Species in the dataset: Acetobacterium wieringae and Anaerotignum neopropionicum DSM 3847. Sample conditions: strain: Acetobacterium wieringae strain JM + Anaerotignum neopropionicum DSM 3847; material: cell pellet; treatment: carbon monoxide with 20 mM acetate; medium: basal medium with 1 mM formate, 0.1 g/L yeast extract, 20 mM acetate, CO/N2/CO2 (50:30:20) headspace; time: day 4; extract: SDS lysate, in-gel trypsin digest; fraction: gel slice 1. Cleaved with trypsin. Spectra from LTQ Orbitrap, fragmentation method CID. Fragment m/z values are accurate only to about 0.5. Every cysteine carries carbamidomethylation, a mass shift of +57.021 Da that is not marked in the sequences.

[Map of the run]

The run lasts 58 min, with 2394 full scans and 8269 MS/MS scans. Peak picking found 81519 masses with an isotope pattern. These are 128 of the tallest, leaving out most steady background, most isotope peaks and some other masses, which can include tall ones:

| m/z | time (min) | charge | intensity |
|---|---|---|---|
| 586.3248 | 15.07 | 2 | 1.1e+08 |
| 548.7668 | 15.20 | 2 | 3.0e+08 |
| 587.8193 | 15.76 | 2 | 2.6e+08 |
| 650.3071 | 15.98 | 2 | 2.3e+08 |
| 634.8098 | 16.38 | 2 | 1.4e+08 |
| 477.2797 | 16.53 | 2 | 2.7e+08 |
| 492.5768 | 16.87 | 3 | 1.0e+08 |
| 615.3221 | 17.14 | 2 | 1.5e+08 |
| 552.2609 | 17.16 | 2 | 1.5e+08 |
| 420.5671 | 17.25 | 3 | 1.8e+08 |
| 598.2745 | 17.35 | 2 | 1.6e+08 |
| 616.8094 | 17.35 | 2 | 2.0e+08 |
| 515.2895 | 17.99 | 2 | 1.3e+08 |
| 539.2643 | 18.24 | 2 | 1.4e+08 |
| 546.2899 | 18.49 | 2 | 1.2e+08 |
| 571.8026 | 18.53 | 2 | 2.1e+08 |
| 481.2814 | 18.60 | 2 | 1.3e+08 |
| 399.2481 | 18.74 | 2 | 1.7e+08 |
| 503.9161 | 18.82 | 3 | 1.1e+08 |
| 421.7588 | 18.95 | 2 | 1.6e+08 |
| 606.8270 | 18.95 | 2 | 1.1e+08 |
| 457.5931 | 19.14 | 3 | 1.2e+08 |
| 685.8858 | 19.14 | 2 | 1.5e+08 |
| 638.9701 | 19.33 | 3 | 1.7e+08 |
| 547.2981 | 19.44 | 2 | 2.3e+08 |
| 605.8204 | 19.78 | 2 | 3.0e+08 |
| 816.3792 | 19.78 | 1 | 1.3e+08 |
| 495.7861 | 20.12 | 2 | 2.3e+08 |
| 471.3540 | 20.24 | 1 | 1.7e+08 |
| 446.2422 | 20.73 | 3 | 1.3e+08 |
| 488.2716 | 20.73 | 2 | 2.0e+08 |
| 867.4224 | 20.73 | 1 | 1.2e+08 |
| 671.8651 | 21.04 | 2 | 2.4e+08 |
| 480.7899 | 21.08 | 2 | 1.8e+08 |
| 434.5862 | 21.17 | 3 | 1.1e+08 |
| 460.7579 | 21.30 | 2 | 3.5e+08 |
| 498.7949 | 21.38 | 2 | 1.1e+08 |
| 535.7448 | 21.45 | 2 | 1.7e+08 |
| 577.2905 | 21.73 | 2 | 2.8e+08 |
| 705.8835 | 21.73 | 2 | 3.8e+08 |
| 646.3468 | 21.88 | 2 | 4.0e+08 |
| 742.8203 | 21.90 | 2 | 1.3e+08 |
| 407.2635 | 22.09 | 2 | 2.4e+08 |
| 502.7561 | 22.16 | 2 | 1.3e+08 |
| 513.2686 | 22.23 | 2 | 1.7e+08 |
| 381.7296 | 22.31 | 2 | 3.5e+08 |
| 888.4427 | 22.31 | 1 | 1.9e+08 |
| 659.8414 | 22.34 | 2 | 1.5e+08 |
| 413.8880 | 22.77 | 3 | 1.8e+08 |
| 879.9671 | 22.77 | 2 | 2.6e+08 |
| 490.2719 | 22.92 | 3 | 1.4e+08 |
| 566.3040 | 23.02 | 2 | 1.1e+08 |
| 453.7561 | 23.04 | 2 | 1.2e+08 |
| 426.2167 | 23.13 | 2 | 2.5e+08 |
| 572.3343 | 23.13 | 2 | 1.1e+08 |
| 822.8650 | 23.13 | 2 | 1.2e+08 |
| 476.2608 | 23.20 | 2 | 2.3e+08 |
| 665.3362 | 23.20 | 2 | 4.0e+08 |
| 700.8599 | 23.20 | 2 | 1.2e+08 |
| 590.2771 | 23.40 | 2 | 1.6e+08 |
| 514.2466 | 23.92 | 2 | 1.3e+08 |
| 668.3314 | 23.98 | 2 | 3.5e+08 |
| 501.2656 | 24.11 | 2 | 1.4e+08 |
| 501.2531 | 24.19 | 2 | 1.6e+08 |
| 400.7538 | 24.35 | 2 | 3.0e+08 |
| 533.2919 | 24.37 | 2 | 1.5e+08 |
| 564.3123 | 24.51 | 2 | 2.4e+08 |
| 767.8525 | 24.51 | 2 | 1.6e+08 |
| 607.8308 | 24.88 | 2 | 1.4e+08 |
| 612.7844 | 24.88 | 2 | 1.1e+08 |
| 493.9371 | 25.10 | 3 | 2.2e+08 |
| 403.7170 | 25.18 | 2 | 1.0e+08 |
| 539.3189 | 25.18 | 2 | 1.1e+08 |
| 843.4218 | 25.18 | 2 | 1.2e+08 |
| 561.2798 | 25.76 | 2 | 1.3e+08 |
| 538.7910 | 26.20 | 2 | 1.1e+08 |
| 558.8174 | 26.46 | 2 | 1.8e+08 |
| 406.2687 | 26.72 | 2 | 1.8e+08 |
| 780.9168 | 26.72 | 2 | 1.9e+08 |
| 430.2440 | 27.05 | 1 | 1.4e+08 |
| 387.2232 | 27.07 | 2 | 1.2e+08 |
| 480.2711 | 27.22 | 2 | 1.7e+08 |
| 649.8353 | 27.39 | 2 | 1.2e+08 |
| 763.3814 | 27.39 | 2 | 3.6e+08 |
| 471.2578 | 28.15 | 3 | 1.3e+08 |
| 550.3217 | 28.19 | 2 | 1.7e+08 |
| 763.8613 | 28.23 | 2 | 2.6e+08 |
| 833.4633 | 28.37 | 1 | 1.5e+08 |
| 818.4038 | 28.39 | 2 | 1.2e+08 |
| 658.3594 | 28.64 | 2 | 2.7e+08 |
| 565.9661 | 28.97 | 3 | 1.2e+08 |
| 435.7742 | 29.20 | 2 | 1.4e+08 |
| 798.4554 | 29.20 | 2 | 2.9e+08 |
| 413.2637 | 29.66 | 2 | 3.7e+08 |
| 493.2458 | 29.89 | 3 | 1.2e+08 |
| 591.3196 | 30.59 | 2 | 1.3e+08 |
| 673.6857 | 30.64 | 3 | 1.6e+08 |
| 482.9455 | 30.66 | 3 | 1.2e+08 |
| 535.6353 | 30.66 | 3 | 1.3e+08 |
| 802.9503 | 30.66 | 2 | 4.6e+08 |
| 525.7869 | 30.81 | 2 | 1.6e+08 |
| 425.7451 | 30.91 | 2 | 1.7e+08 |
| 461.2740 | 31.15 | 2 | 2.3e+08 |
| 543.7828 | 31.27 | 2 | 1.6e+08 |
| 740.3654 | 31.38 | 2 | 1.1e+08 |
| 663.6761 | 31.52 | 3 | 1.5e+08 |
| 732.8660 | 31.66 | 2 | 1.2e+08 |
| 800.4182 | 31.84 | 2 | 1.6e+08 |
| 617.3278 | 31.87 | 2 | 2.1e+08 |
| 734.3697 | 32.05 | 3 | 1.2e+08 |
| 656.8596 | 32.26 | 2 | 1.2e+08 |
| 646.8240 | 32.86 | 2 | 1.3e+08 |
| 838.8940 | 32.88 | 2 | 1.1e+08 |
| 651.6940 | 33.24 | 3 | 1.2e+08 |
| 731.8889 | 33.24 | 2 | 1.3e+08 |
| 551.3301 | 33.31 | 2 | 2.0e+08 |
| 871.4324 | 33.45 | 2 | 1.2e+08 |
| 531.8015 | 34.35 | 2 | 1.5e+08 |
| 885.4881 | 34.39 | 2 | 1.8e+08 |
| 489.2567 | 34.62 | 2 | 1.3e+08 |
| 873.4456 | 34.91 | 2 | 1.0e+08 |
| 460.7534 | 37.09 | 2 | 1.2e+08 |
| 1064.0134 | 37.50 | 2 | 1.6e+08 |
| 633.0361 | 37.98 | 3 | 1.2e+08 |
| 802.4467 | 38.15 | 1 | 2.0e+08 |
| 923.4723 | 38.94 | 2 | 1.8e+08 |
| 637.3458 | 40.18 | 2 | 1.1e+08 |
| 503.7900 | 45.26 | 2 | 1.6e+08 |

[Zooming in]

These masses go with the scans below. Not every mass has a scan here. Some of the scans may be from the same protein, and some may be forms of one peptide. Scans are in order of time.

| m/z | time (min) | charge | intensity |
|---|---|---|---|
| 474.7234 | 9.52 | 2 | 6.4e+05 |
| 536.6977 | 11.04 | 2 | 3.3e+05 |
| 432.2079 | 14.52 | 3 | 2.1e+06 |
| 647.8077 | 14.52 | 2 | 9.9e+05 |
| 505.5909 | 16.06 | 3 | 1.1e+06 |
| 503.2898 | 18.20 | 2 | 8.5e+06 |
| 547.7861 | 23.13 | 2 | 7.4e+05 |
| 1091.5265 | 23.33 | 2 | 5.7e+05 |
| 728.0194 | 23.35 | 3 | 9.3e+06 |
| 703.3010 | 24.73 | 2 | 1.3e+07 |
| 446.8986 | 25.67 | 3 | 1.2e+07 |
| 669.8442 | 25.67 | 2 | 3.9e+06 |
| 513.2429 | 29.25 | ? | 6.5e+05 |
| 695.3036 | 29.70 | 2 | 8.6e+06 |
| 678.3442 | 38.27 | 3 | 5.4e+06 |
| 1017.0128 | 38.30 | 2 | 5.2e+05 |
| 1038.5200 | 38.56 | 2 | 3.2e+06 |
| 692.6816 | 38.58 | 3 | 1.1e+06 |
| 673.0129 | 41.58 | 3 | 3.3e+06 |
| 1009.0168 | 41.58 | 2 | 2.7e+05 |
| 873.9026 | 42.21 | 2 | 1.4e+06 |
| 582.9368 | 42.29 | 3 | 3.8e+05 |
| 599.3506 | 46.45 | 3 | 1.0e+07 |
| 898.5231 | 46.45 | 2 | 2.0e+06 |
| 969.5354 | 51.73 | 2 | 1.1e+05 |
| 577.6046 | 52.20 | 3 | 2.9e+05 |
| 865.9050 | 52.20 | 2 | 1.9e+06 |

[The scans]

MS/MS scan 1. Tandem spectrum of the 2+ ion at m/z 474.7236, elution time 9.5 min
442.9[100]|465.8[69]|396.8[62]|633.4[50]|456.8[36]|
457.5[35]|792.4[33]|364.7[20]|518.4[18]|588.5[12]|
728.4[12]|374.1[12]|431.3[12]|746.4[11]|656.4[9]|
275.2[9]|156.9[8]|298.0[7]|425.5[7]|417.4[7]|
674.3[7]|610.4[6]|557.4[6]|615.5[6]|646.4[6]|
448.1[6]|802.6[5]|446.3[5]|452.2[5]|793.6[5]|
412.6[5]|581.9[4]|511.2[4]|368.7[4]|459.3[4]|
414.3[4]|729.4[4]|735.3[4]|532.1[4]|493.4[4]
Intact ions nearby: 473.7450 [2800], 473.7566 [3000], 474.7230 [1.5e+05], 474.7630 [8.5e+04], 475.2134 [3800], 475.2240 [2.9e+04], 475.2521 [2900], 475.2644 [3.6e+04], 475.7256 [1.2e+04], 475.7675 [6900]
Candidate: DSLDTNQR
Posterior probability: 99%
Annotated peaks: 417.4 = y(3) | 518.4 = y(4) | 633.4 = y(5) | 374.1 = y(6) 2+ | 431.3 = b(4) | 646.4 = b(6) | 615.5 = y(5)-H2O | 364.7 = y(6)-H2O 2+ | 746.4 = y(6) or a(7) | 465.8 = precursor-H2O 2+

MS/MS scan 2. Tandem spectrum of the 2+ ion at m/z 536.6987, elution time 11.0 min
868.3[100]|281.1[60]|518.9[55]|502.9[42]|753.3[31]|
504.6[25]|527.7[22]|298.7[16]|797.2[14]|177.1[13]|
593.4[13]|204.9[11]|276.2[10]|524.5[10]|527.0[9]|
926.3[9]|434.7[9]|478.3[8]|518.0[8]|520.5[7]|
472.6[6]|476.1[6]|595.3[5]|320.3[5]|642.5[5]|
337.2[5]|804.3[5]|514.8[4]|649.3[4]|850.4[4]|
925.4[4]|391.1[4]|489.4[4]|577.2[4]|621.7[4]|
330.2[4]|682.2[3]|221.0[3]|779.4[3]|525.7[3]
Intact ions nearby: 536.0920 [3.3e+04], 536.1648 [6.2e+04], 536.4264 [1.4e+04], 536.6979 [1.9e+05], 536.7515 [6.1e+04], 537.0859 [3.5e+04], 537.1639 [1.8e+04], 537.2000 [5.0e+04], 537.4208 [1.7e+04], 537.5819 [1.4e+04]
Candidate: GFDCDSDEK
Posterior probability: 99%
Annotated peaks: 276.2 = y(2) | 391.1 = y(3) | 478.3 = y(4) | 593.4 = y(5) | 753.3 = y(6) | 868.3 = y(7) | 434.7 = y(7) 2+ | 204.9 = b(2) | 320.3 = b(3) | 595.3 = b(5) | 682.2 = b(6) | 797.2 = b(7) | 926.3 = b(8) | 850.4 = y(7)-H2O | 577.2 = b(5)-H2O | 779.4 = b(7)-H2O | 177.1 = a(2) | 527.7 = precursor-H2O 2+

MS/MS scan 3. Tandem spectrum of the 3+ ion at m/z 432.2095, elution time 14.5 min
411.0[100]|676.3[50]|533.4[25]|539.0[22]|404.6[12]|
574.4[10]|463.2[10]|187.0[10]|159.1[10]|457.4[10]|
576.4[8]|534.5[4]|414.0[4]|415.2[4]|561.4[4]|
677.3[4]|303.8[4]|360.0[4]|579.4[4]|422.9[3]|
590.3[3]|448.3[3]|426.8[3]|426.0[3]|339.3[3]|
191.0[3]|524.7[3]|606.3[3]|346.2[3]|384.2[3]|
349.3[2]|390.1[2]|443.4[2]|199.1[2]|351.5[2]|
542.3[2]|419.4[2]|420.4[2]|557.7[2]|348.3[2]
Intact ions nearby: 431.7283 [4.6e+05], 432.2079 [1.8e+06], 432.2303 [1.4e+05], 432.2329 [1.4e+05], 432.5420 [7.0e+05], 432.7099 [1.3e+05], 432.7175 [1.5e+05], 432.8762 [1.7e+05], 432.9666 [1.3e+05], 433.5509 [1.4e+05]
Candidate: M[Oxidation]AYSHIINSDK
Posterior probability: 99%
Annotated peaks: 349.3 = y(3) | 463.2 = y(4) | 576.4 = y(5) | 457.4 = y(8) 2+ | 539.0 = y(9) 2+ | 574.4 = y(10) 2+ | 606.3 = b(5) | 303.8 = b(5) 2+ | 404.6 = y(7)-H2O 2+ | 191.0 = a(2)

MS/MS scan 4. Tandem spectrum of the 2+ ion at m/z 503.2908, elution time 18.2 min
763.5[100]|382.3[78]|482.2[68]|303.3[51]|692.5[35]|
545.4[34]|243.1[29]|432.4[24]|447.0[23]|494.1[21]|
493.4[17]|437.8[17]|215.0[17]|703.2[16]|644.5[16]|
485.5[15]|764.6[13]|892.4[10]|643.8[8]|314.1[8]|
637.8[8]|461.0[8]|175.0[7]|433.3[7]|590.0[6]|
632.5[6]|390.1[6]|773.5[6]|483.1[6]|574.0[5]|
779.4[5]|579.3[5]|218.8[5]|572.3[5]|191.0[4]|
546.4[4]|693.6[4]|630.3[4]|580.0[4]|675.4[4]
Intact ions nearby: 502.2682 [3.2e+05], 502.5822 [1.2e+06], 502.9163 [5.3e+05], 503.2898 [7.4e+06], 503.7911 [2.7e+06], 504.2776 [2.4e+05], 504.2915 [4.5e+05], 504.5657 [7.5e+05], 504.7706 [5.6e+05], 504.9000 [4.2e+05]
Candidate: IEAFIEKR
Posterior probability: 99%
Annotated peaks: 175.0 = y(1) | 303.3 = y(2) | 432.4 = y(3) | 545.4 = y(4) | 692.5 = y(5) | 763.5 = y(6) | 382.3 = y(6) 2+ | 892.4 = y(7) | 447.0 = y(7) 2+ | 243.1 = b(2) | 314.1 = b(3) | 461.0 = b(4) | 703.2 = b(6) | 437.8 = y(7)-H2O 2+ | 215.0 = a(2) | 494.1 = precursor-H2O 2+ | 433.3 = y(3) isotope | 546.4 = y(4) isotope | 693.6 = y(5) isotope | 764.6 = y(6) isotope

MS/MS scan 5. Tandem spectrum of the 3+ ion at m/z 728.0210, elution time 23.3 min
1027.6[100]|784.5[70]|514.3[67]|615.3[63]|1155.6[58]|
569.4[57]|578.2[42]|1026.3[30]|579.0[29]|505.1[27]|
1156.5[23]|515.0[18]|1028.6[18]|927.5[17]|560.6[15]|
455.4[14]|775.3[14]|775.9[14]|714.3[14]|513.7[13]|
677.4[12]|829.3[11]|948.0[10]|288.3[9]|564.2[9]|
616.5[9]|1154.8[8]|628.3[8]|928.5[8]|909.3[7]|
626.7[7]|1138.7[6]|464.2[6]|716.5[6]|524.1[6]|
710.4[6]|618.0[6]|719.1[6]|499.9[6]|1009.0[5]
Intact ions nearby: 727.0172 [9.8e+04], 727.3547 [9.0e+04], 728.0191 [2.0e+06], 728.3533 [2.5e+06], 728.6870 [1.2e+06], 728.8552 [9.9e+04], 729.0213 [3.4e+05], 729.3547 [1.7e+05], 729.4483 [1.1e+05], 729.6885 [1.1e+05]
Candidate: NIHM[Oxidation]TGGTVVEPTDVPDDIR
Posterior probability: 90%
Annotated peaks: 288.3 = y(2) | 615.3 = y(5) | 714.3 = y(6) | 829.3 = y(7) | 1027.6 = y(9) | 628.3 = y(11) 2+ | 927.5 = b(9) | 464.2 = b(9) 2+ | 1026.3 = b(10) | 513.7 = b(10) 2+ | 1155.6 = b(11) | 578.2 = b(11) 2+ | 626.7 = b(12) 2+ | 677.4 = b(13) 2+ | 784.5 = b(15) 2+ | 948.0 = b(18) 2+ | 710.4 = b(7)-NH3 | 569.4 = b(11)-H2O 2+ | 618.0 = b(12)-H2O 2+ | 775.3 = b(15)-H2O 2+ | 616.5 = y(5) isotope | 928.5 = b(9) isotope | 1028.6 = y(9) isotope

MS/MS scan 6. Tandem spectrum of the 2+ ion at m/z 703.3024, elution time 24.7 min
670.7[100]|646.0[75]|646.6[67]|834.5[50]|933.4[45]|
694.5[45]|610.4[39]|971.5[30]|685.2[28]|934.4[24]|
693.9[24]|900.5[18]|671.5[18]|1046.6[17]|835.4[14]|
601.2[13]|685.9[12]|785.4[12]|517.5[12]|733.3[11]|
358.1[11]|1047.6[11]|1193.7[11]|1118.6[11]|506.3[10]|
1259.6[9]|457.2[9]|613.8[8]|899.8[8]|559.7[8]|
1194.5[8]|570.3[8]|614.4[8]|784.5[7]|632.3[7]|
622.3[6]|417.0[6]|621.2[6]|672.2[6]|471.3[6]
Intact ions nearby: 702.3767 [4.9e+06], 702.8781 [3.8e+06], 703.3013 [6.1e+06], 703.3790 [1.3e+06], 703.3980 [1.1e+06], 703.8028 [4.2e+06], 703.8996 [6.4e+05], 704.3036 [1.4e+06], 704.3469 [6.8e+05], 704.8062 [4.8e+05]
Candidate: DATM[Oxidation]ADYDNFVK
Posterior probability: 99%
Annotated peaks: 622.3 = y(5) | 785.4 = y(6) | 900.5 = y(7) | 971.5 = y(8) | 1118.6 = y(9) | 559.7 = y(9) 2+ | 610.4 = y(10) 2+ | 646.0 = y(11) 2+ | 506.3 = b(5) | 621.2 = b(6) | 784.5 = b(7) | 1259.6 = b(11) | 417.0 = b(4)-H2O | 694.5 = precursor-H2O 2+

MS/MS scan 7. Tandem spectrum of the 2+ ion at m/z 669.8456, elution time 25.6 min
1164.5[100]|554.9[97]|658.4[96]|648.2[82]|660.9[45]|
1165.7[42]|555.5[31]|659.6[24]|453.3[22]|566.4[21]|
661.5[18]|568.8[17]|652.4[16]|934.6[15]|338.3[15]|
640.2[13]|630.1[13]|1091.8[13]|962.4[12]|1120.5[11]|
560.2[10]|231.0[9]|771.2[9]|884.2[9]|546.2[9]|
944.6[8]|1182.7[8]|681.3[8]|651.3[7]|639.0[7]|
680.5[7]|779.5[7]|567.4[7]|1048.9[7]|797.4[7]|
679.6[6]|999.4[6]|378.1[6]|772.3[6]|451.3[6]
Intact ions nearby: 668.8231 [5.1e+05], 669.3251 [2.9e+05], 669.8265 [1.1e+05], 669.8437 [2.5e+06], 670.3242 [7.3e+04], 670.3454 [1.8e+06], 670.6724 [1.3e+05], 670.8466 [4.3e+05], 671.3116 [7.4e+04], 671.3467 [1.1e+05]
Candidate: TEFFRPALSDR
Posterior probability: 99%
Annotated peaks: 658.4 = y(6) | 554.9 = y(9) 2+ | 231.0 = b(2) | 378.1 = b(3) | 681.3 = b(5) | 962.4 = b(8) | 1164.5 = b(10) | 640.2 = y(6)-H2O | 797.4 = y(7)-NH3 | 934.6 = a(8) | 944.6 = b(8)-H2O or y(8)-NH3 | 660.9 = precursor-H2O 2+ | 659.6 = y(6) isotope | 1165.7 = b(10) isotope

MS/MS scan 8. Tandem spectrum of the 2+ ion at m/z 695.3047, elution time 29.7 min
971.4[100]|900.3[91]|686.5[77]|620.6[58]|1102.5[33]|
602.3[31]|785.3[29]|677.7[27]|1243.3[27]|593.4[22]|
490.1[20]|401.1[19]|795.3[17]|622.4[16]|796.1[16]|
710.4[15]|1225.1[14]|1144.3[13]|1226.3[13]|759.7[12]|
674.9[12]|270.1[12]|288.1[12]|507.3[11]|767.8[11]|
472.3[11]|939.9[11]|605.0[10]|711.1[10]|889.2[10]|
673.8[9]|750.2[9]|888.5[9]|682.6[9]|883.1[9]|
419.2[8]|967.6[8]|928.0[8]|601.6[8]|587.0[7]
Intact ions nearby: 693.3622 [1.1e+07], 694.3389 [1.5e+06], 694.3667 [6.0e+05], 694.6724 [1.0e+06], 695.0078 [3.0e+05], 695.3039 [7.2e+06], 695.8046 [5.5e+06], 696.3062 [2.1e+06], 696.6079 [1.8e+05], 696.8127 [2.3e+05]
Compared with scan 6, the neutral mass is about 16.00 Da lighter. The peaks in common include that scan's y(5), y(6), y(7) and y(8). Moved by the same mass, divided by the ion's charge: scan 6's b(5) to 490.1, b(6) to 605.0, b(11) to 1243.3, y(9) to 1102.5, y(10) 2+ to 602.3.
Candidate: DATMADYDNFVK
Posterior probability: 99%
Annotated peaks: 507.3 = y(4) | 622.4 = y(5) | 785.3 = y(6) | 900.3 = y(7) | 971.4 = y(8) | 1102.5 = y(9) | 602.3 = y(10) 2+ | 288.1 = b(3) | 419.2 = b(4) | 490.1 = b(5) | 605.0 = b(6) | 883.1 = b(8) | 1144.3 = b(10) | 1243.3 = b(11) | 593.4 = y(10)-H2O 2+ | 270.1 = b(3)-H2O | 401.1 = b(4)-H2O | 472.3 = b(5)-H2O | 587.0 = b(6)-H2O | 750.2 = b(7)-H2O | 686.5 = precursor-H2O 2+

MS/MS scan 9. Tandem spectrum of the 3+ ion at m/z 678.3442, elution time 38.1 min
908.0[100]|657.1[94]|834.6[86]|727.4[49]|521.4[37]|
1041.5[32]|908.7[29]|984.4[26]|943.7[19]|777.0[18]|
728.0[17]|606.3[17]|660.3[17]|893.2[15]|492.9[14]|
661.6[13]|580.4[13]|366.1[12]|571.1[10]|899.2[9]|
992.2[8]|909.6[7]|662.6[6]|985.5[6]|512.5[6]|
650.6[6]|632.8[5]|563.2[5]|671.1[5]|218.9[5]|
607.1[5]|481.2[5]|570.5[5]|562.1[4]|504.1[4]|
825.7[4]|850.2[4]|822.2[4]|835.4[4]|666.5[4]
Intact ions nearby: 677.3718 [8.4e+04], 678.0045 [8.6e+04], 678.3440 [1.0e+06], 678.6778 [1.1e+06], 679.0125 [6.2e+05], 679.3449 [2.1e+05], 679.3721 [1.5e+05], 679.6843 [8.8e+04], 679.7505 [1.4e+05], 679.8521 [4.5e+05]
Candidate: M[Oxidation]AFDVIEAVGPGGHFLTQK
Posterior probability: 99%
Annotated peaks: 984.4 = y(9) | 492.9 = y(9) 2+ | 1041.5 = y(10) | 521.4 = y(10) 2+ | 571.1 = y(11) 2+ | 606.3 = y(12) 2+ | 671.1 = y(13) 2+ | 727.4 = y(14) 2+ | 777.0 = y(15) 2+ | 834.6 = y(16) 2+ | 908.0 = y(17) 2+ | 943.7 = y(18) 2+ | 218.9 = b(2) | 366.1 = b(3) | 481.2 = b(4) | 580.4 = b(5) | 822.2 = b(7) | 893.2 = b(8) | 992.2 = b(9) | 899.2 = y(17)-H2O 2+ or y(17)-NH3 2+ | 985.5 = y(9) isotope

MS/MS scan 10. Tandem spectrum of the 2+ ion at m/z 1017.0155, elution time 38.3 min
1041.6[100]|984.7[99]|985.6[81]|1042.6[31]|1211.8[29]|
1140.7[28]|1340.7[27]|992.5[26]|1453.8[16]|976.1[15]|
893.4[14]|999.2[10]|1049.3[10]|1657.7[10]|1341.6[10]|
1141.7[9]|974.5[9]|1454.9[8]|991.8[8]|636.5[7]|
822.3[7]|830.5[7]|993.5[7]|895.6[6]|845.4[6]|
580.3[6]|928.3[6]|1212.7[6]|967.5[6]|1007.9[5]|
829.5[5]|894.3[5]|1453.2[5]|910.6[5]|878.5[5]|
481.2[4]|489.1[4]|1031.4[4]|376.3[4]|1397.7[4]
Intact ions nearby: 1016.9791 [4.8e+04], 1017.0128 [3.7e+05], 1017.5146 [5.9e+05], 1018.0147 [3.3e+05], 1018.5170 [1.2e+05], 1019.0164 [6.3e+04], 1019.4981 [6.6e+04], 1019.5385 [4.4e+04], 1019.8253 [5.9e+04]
Same neutral mass as scan 9, at another charge and at about the same time. Recurring here: that scan's b(4), b(5), b(7), b(8), b(9), y(9) and y(10).
Candidate: M[Oxidation]AFDVIEAVGPGGHFLTQK
Posterior probability: 99%
Annotated peaks: 376.3 = y(3) | 489.1 = y(4) | 636.5 = y(5) | 830.5 = y(7) | 984.7 = y(9) | 1041.6 = y(10) | 1140.7 = y(11) | 1211.8 = y(12) | 1340.7 = y(13) | 1453.8 = y(14) | 481.2 = b(4) | 580.3 = b(5) | 822.3 = b(7) | 893.4 = b(8) | 992.5 = b(9) | 1049.3 = b(10) | 1397.7 = b(14) | 1657.7 = b(16) | 829.5 = b(16) 2+ | 967.5 = y(9)-NH3 | 974.5 = b(9)-H2O | 1031.4 = b(10)-H2O | 1007.9 = precursor-H2O 2+ | 894.3 = b(8) isotope | 993.5 = b(9) isotope | 1042.6 = y(10) isotope | 1141.7 = y(11) isotope | 1212.7 = y(12) isotope | 1341.6 = y(13) isotope | 1454.9 = y(14) isotope

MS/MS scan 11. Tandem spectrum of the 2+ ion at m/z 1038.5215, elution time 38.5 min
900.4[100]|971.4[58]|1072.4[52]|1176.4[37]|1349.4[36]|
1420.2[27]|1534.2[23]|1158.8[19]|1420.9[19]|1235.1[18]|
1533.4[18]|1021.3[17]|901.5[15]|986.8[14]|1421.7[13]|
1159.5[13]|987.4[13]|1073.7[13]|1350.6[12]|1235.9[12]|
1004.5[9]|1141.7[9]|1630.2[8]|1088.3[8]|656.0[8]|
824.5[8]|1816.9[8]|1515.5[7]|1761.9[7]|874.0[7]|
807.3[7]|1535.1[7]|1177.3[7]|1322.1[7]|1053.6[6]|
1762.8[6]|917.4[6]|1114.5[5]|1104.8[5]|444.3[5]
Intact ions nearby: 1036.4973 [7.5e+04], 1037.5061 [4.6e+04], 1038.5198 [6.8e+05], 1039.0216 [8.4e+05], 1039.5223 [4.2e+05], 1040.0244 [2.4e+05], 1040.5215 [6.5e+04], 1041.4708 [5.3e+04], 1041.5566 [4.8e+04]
Candidate: WQEVLANYTAPELDADIK
Posterior probability: 99%
Annotated peaks: 900.4 = y(8) | 971.4 = y(9) | 1072.4 = y(10) | 1349.4 = y(12) | 1761.9 = y(16) | 444.3 = b(3) | 1004.5 = b(8) | 1176.4 = b(10) | 1816.9 = b(16) | 824.5 = b(7)-NH3 | 987.4 = b(8)-NH3 | 1088.3 = b(9)-NH3 | 1159.5 = b(10)-NH3 | 901.5 = y(8) isotope | 1177.3 = b(10) isotope | 1762.8 = y(16) isotope

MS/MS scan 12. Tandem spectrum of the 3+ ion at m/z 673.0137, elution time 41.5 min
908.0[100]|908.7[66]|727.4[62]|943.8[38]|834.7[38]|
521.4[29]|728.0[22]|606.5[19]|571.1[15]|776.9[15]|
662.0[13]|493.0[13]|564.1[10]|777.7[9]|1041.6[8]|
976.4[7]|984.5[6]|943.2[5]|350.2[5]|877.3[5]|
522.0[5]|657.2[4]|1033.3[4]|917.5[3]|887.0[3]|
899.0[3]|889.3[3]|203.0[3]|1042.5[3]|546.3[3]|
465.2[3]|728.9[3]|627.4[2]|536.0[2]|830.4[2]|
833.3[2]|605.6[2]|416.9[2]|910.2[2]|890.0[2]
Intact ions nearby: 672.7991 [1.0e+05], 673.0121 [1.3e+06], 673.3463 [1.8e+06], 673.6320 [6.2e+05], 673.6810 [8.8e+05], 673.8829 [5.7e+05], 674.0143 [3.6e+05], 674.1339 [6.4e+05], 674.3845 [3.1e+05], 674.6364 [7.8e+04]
Relative to scan 9, the neutral mass is about 15.99 Da lighter. Recurring here: scan 9's y(10) 2+, y(11) 2+, y(12) 2+, y(14) 2+, y(15) 2+, y(16) 2+, y(17) 2+ and y(18) 2+. Shifted by that mass: that scan's b(2) to 203.0, b(3) to 350.2, b(4) to 465.2, b(5) to 564.1, b(8) to 877.3.
Candidate: MAFDVIEAVGPGGHFLTQK
Posterior probability: 99%
Annotated peaks: 830.4 = y(7) | 984.5 = y(9) | 493.0 = y(9) 2+ | 1041.6 = y(10) | 521.4 = y(10) 2+ | 571.1 = y(11) 2+ | 606.5 = y(12) 2+ | 727.4 = y(14) 2+ | 776.9 = y(15) 2+ | 834.7 = y(16) 2+ | 908.0 = y(17) 2+ | 943.8 = y(18) 2+ | 203.0 = b(2) | 350.2 = b(3) | 465.2 = b(4) | 564.1 = b(5) | 877.3 = b(8) | 976.4 = b(9) | 1033.3 = b(10) | 662.0 = y(13)-H2O 2+ | 899.0 = y(17)-H2O 2+ | 546.3 = b(5)-H2O | 1042.5 = y(10) isotope

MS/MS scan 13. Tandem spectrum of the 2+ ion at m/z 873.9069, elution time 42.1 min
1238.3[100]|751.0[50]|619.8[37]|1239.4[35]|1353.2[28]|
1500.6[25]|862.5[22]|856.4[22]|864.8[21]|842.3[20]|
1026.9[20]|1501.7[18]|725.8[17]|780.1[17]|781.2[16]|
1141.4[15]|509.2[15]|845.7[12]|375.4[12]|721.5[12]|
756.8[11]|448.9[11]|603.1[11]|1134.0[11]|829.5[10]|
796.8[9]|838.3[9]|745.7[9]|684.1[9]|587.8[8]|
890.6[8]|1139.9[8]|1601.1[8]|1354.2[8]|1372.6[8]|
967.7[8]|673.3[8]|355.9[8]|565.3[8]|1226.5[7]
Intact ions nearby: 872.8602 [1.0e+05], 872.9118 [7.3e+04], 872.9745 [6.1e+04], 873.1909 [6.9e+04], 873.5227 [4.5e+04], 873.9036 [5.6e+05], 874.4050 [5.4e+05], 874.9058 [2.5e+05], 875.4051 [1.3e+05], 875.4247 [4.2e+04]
Candidate: VFFDPDFVEEM[Oxidation]VEK
Posterior probability: 99%
Annotated peaks: 375.4 = y(3) | 780.1 = y(6) | 1141.4 = y(9) | 1238.3 = y(10) | 619.8 = y(10) 2+ | 1500.6 = y(12) | 751.0 = y(12) 2+ | 509.2 = b(4) | 721.5 = b(6) | 967.7 = b(8) | 1372.6 = b(11) | 864.8 = precursor-H2O 2+ | 1239.4 = y(10) isotope | 1501.7 = y(12) isotope

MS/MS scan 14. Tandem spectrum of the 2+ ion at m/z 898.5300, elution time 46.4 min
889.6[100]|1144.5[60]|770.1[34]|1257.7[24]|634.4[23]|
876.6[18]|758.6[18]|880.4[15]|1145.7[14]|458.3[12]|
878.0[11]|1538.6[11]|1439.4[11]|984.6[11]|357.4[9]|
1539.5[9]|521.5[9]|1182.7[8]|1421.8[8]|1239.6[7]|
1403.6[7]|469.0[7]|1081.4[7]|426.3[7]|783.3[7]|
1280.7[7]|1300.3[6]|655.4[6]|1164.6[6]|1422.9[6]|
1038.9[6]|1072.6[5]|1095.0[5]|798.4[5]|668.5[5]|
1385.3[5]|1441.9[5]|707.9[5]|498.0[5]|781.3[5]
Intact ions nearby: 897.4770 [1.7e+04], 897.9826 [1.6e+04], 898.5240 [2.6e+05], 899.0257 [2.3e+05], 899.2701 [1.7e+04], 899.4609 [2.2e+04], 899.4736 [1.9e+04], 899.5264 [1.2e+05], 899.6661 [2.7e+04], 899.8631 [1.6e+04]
Candidate: EKPALICLINSVTPLK
Posterior probability: 90%
Annotated peaks: 357.4 = y(3) | 458.3 = y(4) | 758.6 = y(7) | 984.6 = y(9) | 1144.5 = y(10) | 1257.7 = y(11) | 1441.9 = y(13) | 770.1 = y(14) 2+ | 426.3 = b(4) | 521.5 = b(5)-H2O | 634.4 = b(6)-H2O | 1421.8 = b(13)-H2O | 889.6 = precursor-H2O 2+

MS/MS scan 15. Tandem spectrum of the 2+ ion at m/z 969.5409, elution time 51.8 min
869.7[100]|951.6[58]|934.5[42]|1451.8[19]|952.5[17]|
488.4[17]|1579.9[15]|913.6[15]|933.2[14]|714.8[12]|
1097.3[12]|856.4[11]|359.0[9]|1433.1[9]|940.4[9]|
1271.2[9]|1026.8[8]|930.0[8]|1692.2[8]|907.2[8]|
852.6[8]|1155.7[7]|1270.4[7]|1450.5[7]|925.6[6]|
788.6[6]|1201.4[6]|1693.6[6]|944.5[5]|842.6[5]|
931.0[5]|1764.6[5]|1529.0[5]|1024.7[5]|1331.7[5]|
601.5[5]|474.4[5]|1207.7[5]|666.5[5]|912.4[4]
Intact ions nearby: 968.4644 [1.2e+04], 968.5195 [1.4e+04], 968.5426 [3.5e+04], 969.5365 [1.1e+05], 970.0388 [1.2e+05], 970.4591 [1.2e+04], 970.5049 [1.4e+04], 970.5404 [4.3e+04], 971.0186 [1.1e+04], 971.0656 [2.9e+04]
Candidate: LSPIEQDELAQLLEIAR
Posterior probability: 90%
Annotated peaks: 359.0 = y(3) | 488.4 = y(4) | 601.5 = y(5) | 714.8 = y(6) | 842.6 = y(7) | 913.6 = y(8) | 1026.8 = y(9) | 1155.7 = y(10) | 869.7 = y(15) 2+ | 912.4 = b(8) | 1579.9 = b(14) | 1207.7 = b(11)-NH3

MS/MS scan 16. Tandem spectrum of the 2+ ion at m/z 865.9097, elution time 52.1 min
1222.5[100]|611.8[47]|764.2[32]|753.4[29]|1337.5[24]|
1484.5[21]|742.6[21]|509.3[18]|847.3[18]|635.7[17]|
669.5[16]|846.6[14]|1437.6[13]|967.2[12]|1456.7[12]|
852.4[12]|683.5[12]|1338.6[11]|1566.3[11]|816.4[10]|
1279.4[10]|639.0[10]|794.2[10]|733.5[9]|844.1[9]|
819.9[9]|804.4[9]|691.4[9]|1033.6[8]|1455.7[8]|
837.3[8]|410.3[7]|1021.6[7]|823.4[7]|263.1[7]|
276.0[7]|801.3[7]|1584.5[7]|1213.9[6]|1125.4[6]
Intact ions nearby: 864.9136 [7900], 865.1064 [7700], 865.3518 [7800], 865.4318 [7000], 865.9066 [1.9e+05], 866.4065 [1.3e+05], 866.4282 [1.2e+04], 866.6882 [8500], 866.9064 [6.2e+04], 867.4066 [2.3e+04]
Relative to scan 13, this peptide measures about 15.99 Da lighter. Shared peaks include that scan's b(4) and b(8). Moved by the same mass, divided by the ion's charge: that scan's y(6) to 764.2, y(9) to 1125.4, y(10) to 1222.5, y(10) 2+ to 611.8, y(12) to 1484.5.
Candidate: VFFDPDFVEEMVEK
Posterior probability: 90%
Annotated peaks: 276.0 = y(2) | 764.2 = y(6) | 1125.4 = y(9) | 1222.5 = y(10) | 611.8 = y(10) 2+ | 1337.5 = y(11) | 669.5 = y(11) 2+ | 1484.5 = y(12) | 816.4 = y(13) 2+ | 509.3 = b(4) | 967.2 = b(8) | 1455.7 = b(12) | 1584.5 = b(13) | 1437.6 = b(12)-H2O | 1338.6 = y(11) isotope

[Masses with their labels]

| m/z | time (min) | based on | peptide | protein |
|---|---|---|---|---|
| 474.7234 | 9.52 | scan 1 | DSLDTNQR | mtgB |
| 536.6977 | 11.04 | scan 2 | GFDCDSDEK | mtgB |
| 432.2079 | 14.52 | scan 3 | M[Oxidation]AYSHIINSDK | mtgB |
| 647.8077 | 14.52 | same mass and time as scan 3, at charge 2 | M[Oxidation]AYSHIINSDK | mtgB |
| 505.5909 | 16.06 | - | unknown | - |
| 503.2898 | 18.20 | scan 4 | IEAFIEKR | mtgB |
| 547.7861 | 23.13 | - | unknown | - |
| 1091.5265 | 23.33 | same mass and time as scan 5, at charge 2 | NIHM[Oxidation]TGGTVVEPTDVPDDIR | mtgB |
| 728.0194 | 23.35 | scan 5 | NIHM[Oxidation]TGGTVVEPTDVPDDIR | mtgB |
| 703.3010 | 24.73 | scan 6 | DATM[Oxidation]ADYDNFVK | mtgB |
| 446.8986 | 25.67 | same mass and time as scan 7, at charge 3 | TEFFRPALSDR | mtgB |
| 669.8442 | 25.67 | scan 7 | TEFFRPALSDR | mtgB |
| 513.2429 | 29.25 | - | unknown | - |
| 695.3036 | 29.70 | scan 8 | DATMADYDNFVK | mtgB |
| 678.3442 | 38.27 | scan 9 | M[Oxidation]AFDVIEAVGPGGHFLTQK | mtgB |
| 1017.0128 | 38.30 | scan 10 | M[Oxidation]AFDVIEAVGPGGHFLTQK | mtgB |
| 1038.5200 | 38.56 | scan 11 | WQEVLANYTAPELDADIK | mtgB |
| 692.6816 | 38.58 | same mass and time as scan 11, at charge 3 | WQEVLANYTAPELDADIK | mtgB |
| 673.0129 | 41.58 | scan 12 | MAFDVIEAVGPGGHFLTQK | mtgB |
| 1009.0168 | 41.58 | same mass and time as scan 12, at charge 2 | MAFDVIEAVGPGGHFLTQK | mtgB |
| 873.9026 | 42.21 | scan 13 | VFFDPDFVEEM[Oxidation]VEK | mtgB |
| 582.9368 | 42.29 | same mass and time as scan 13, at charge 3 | VFFDPDFVEEM[Oxidation]VEK | mtgB |
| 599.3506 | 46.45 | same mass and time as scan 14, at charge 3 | EKPALICLINSVTPLK | mtgB |
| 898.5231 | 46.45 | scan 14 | EKPALICLINSVTPLK | mtgB |
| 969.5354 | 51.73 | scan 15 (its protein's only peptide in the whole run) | LSPIEQDELAQLLEIAR | Helix-turn-helix transcriptional regulator (A0A5D0WSC0) (rests on one peptide) |
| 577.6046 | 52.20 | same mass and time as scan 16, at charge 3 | VFFDPDFVEEMVEK | mtgB |
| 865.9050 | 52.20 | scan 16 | VFFDPDFVEEMVEK | mtgB |

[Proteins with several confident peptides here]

- Scans 1, 2, 3, 4, 5, 6, 7, 8, 9, 10, 11, 12, 13, 14 and 16: 11 peptides of Methyltransferase (mtgB, A0A5D0WHW4). These scans cover residues 52-65, 108-119, 126-145, 149-159, 190-205, 377-404, 412-422, 431-438, 443-460 and 463-470 of its 476 residues.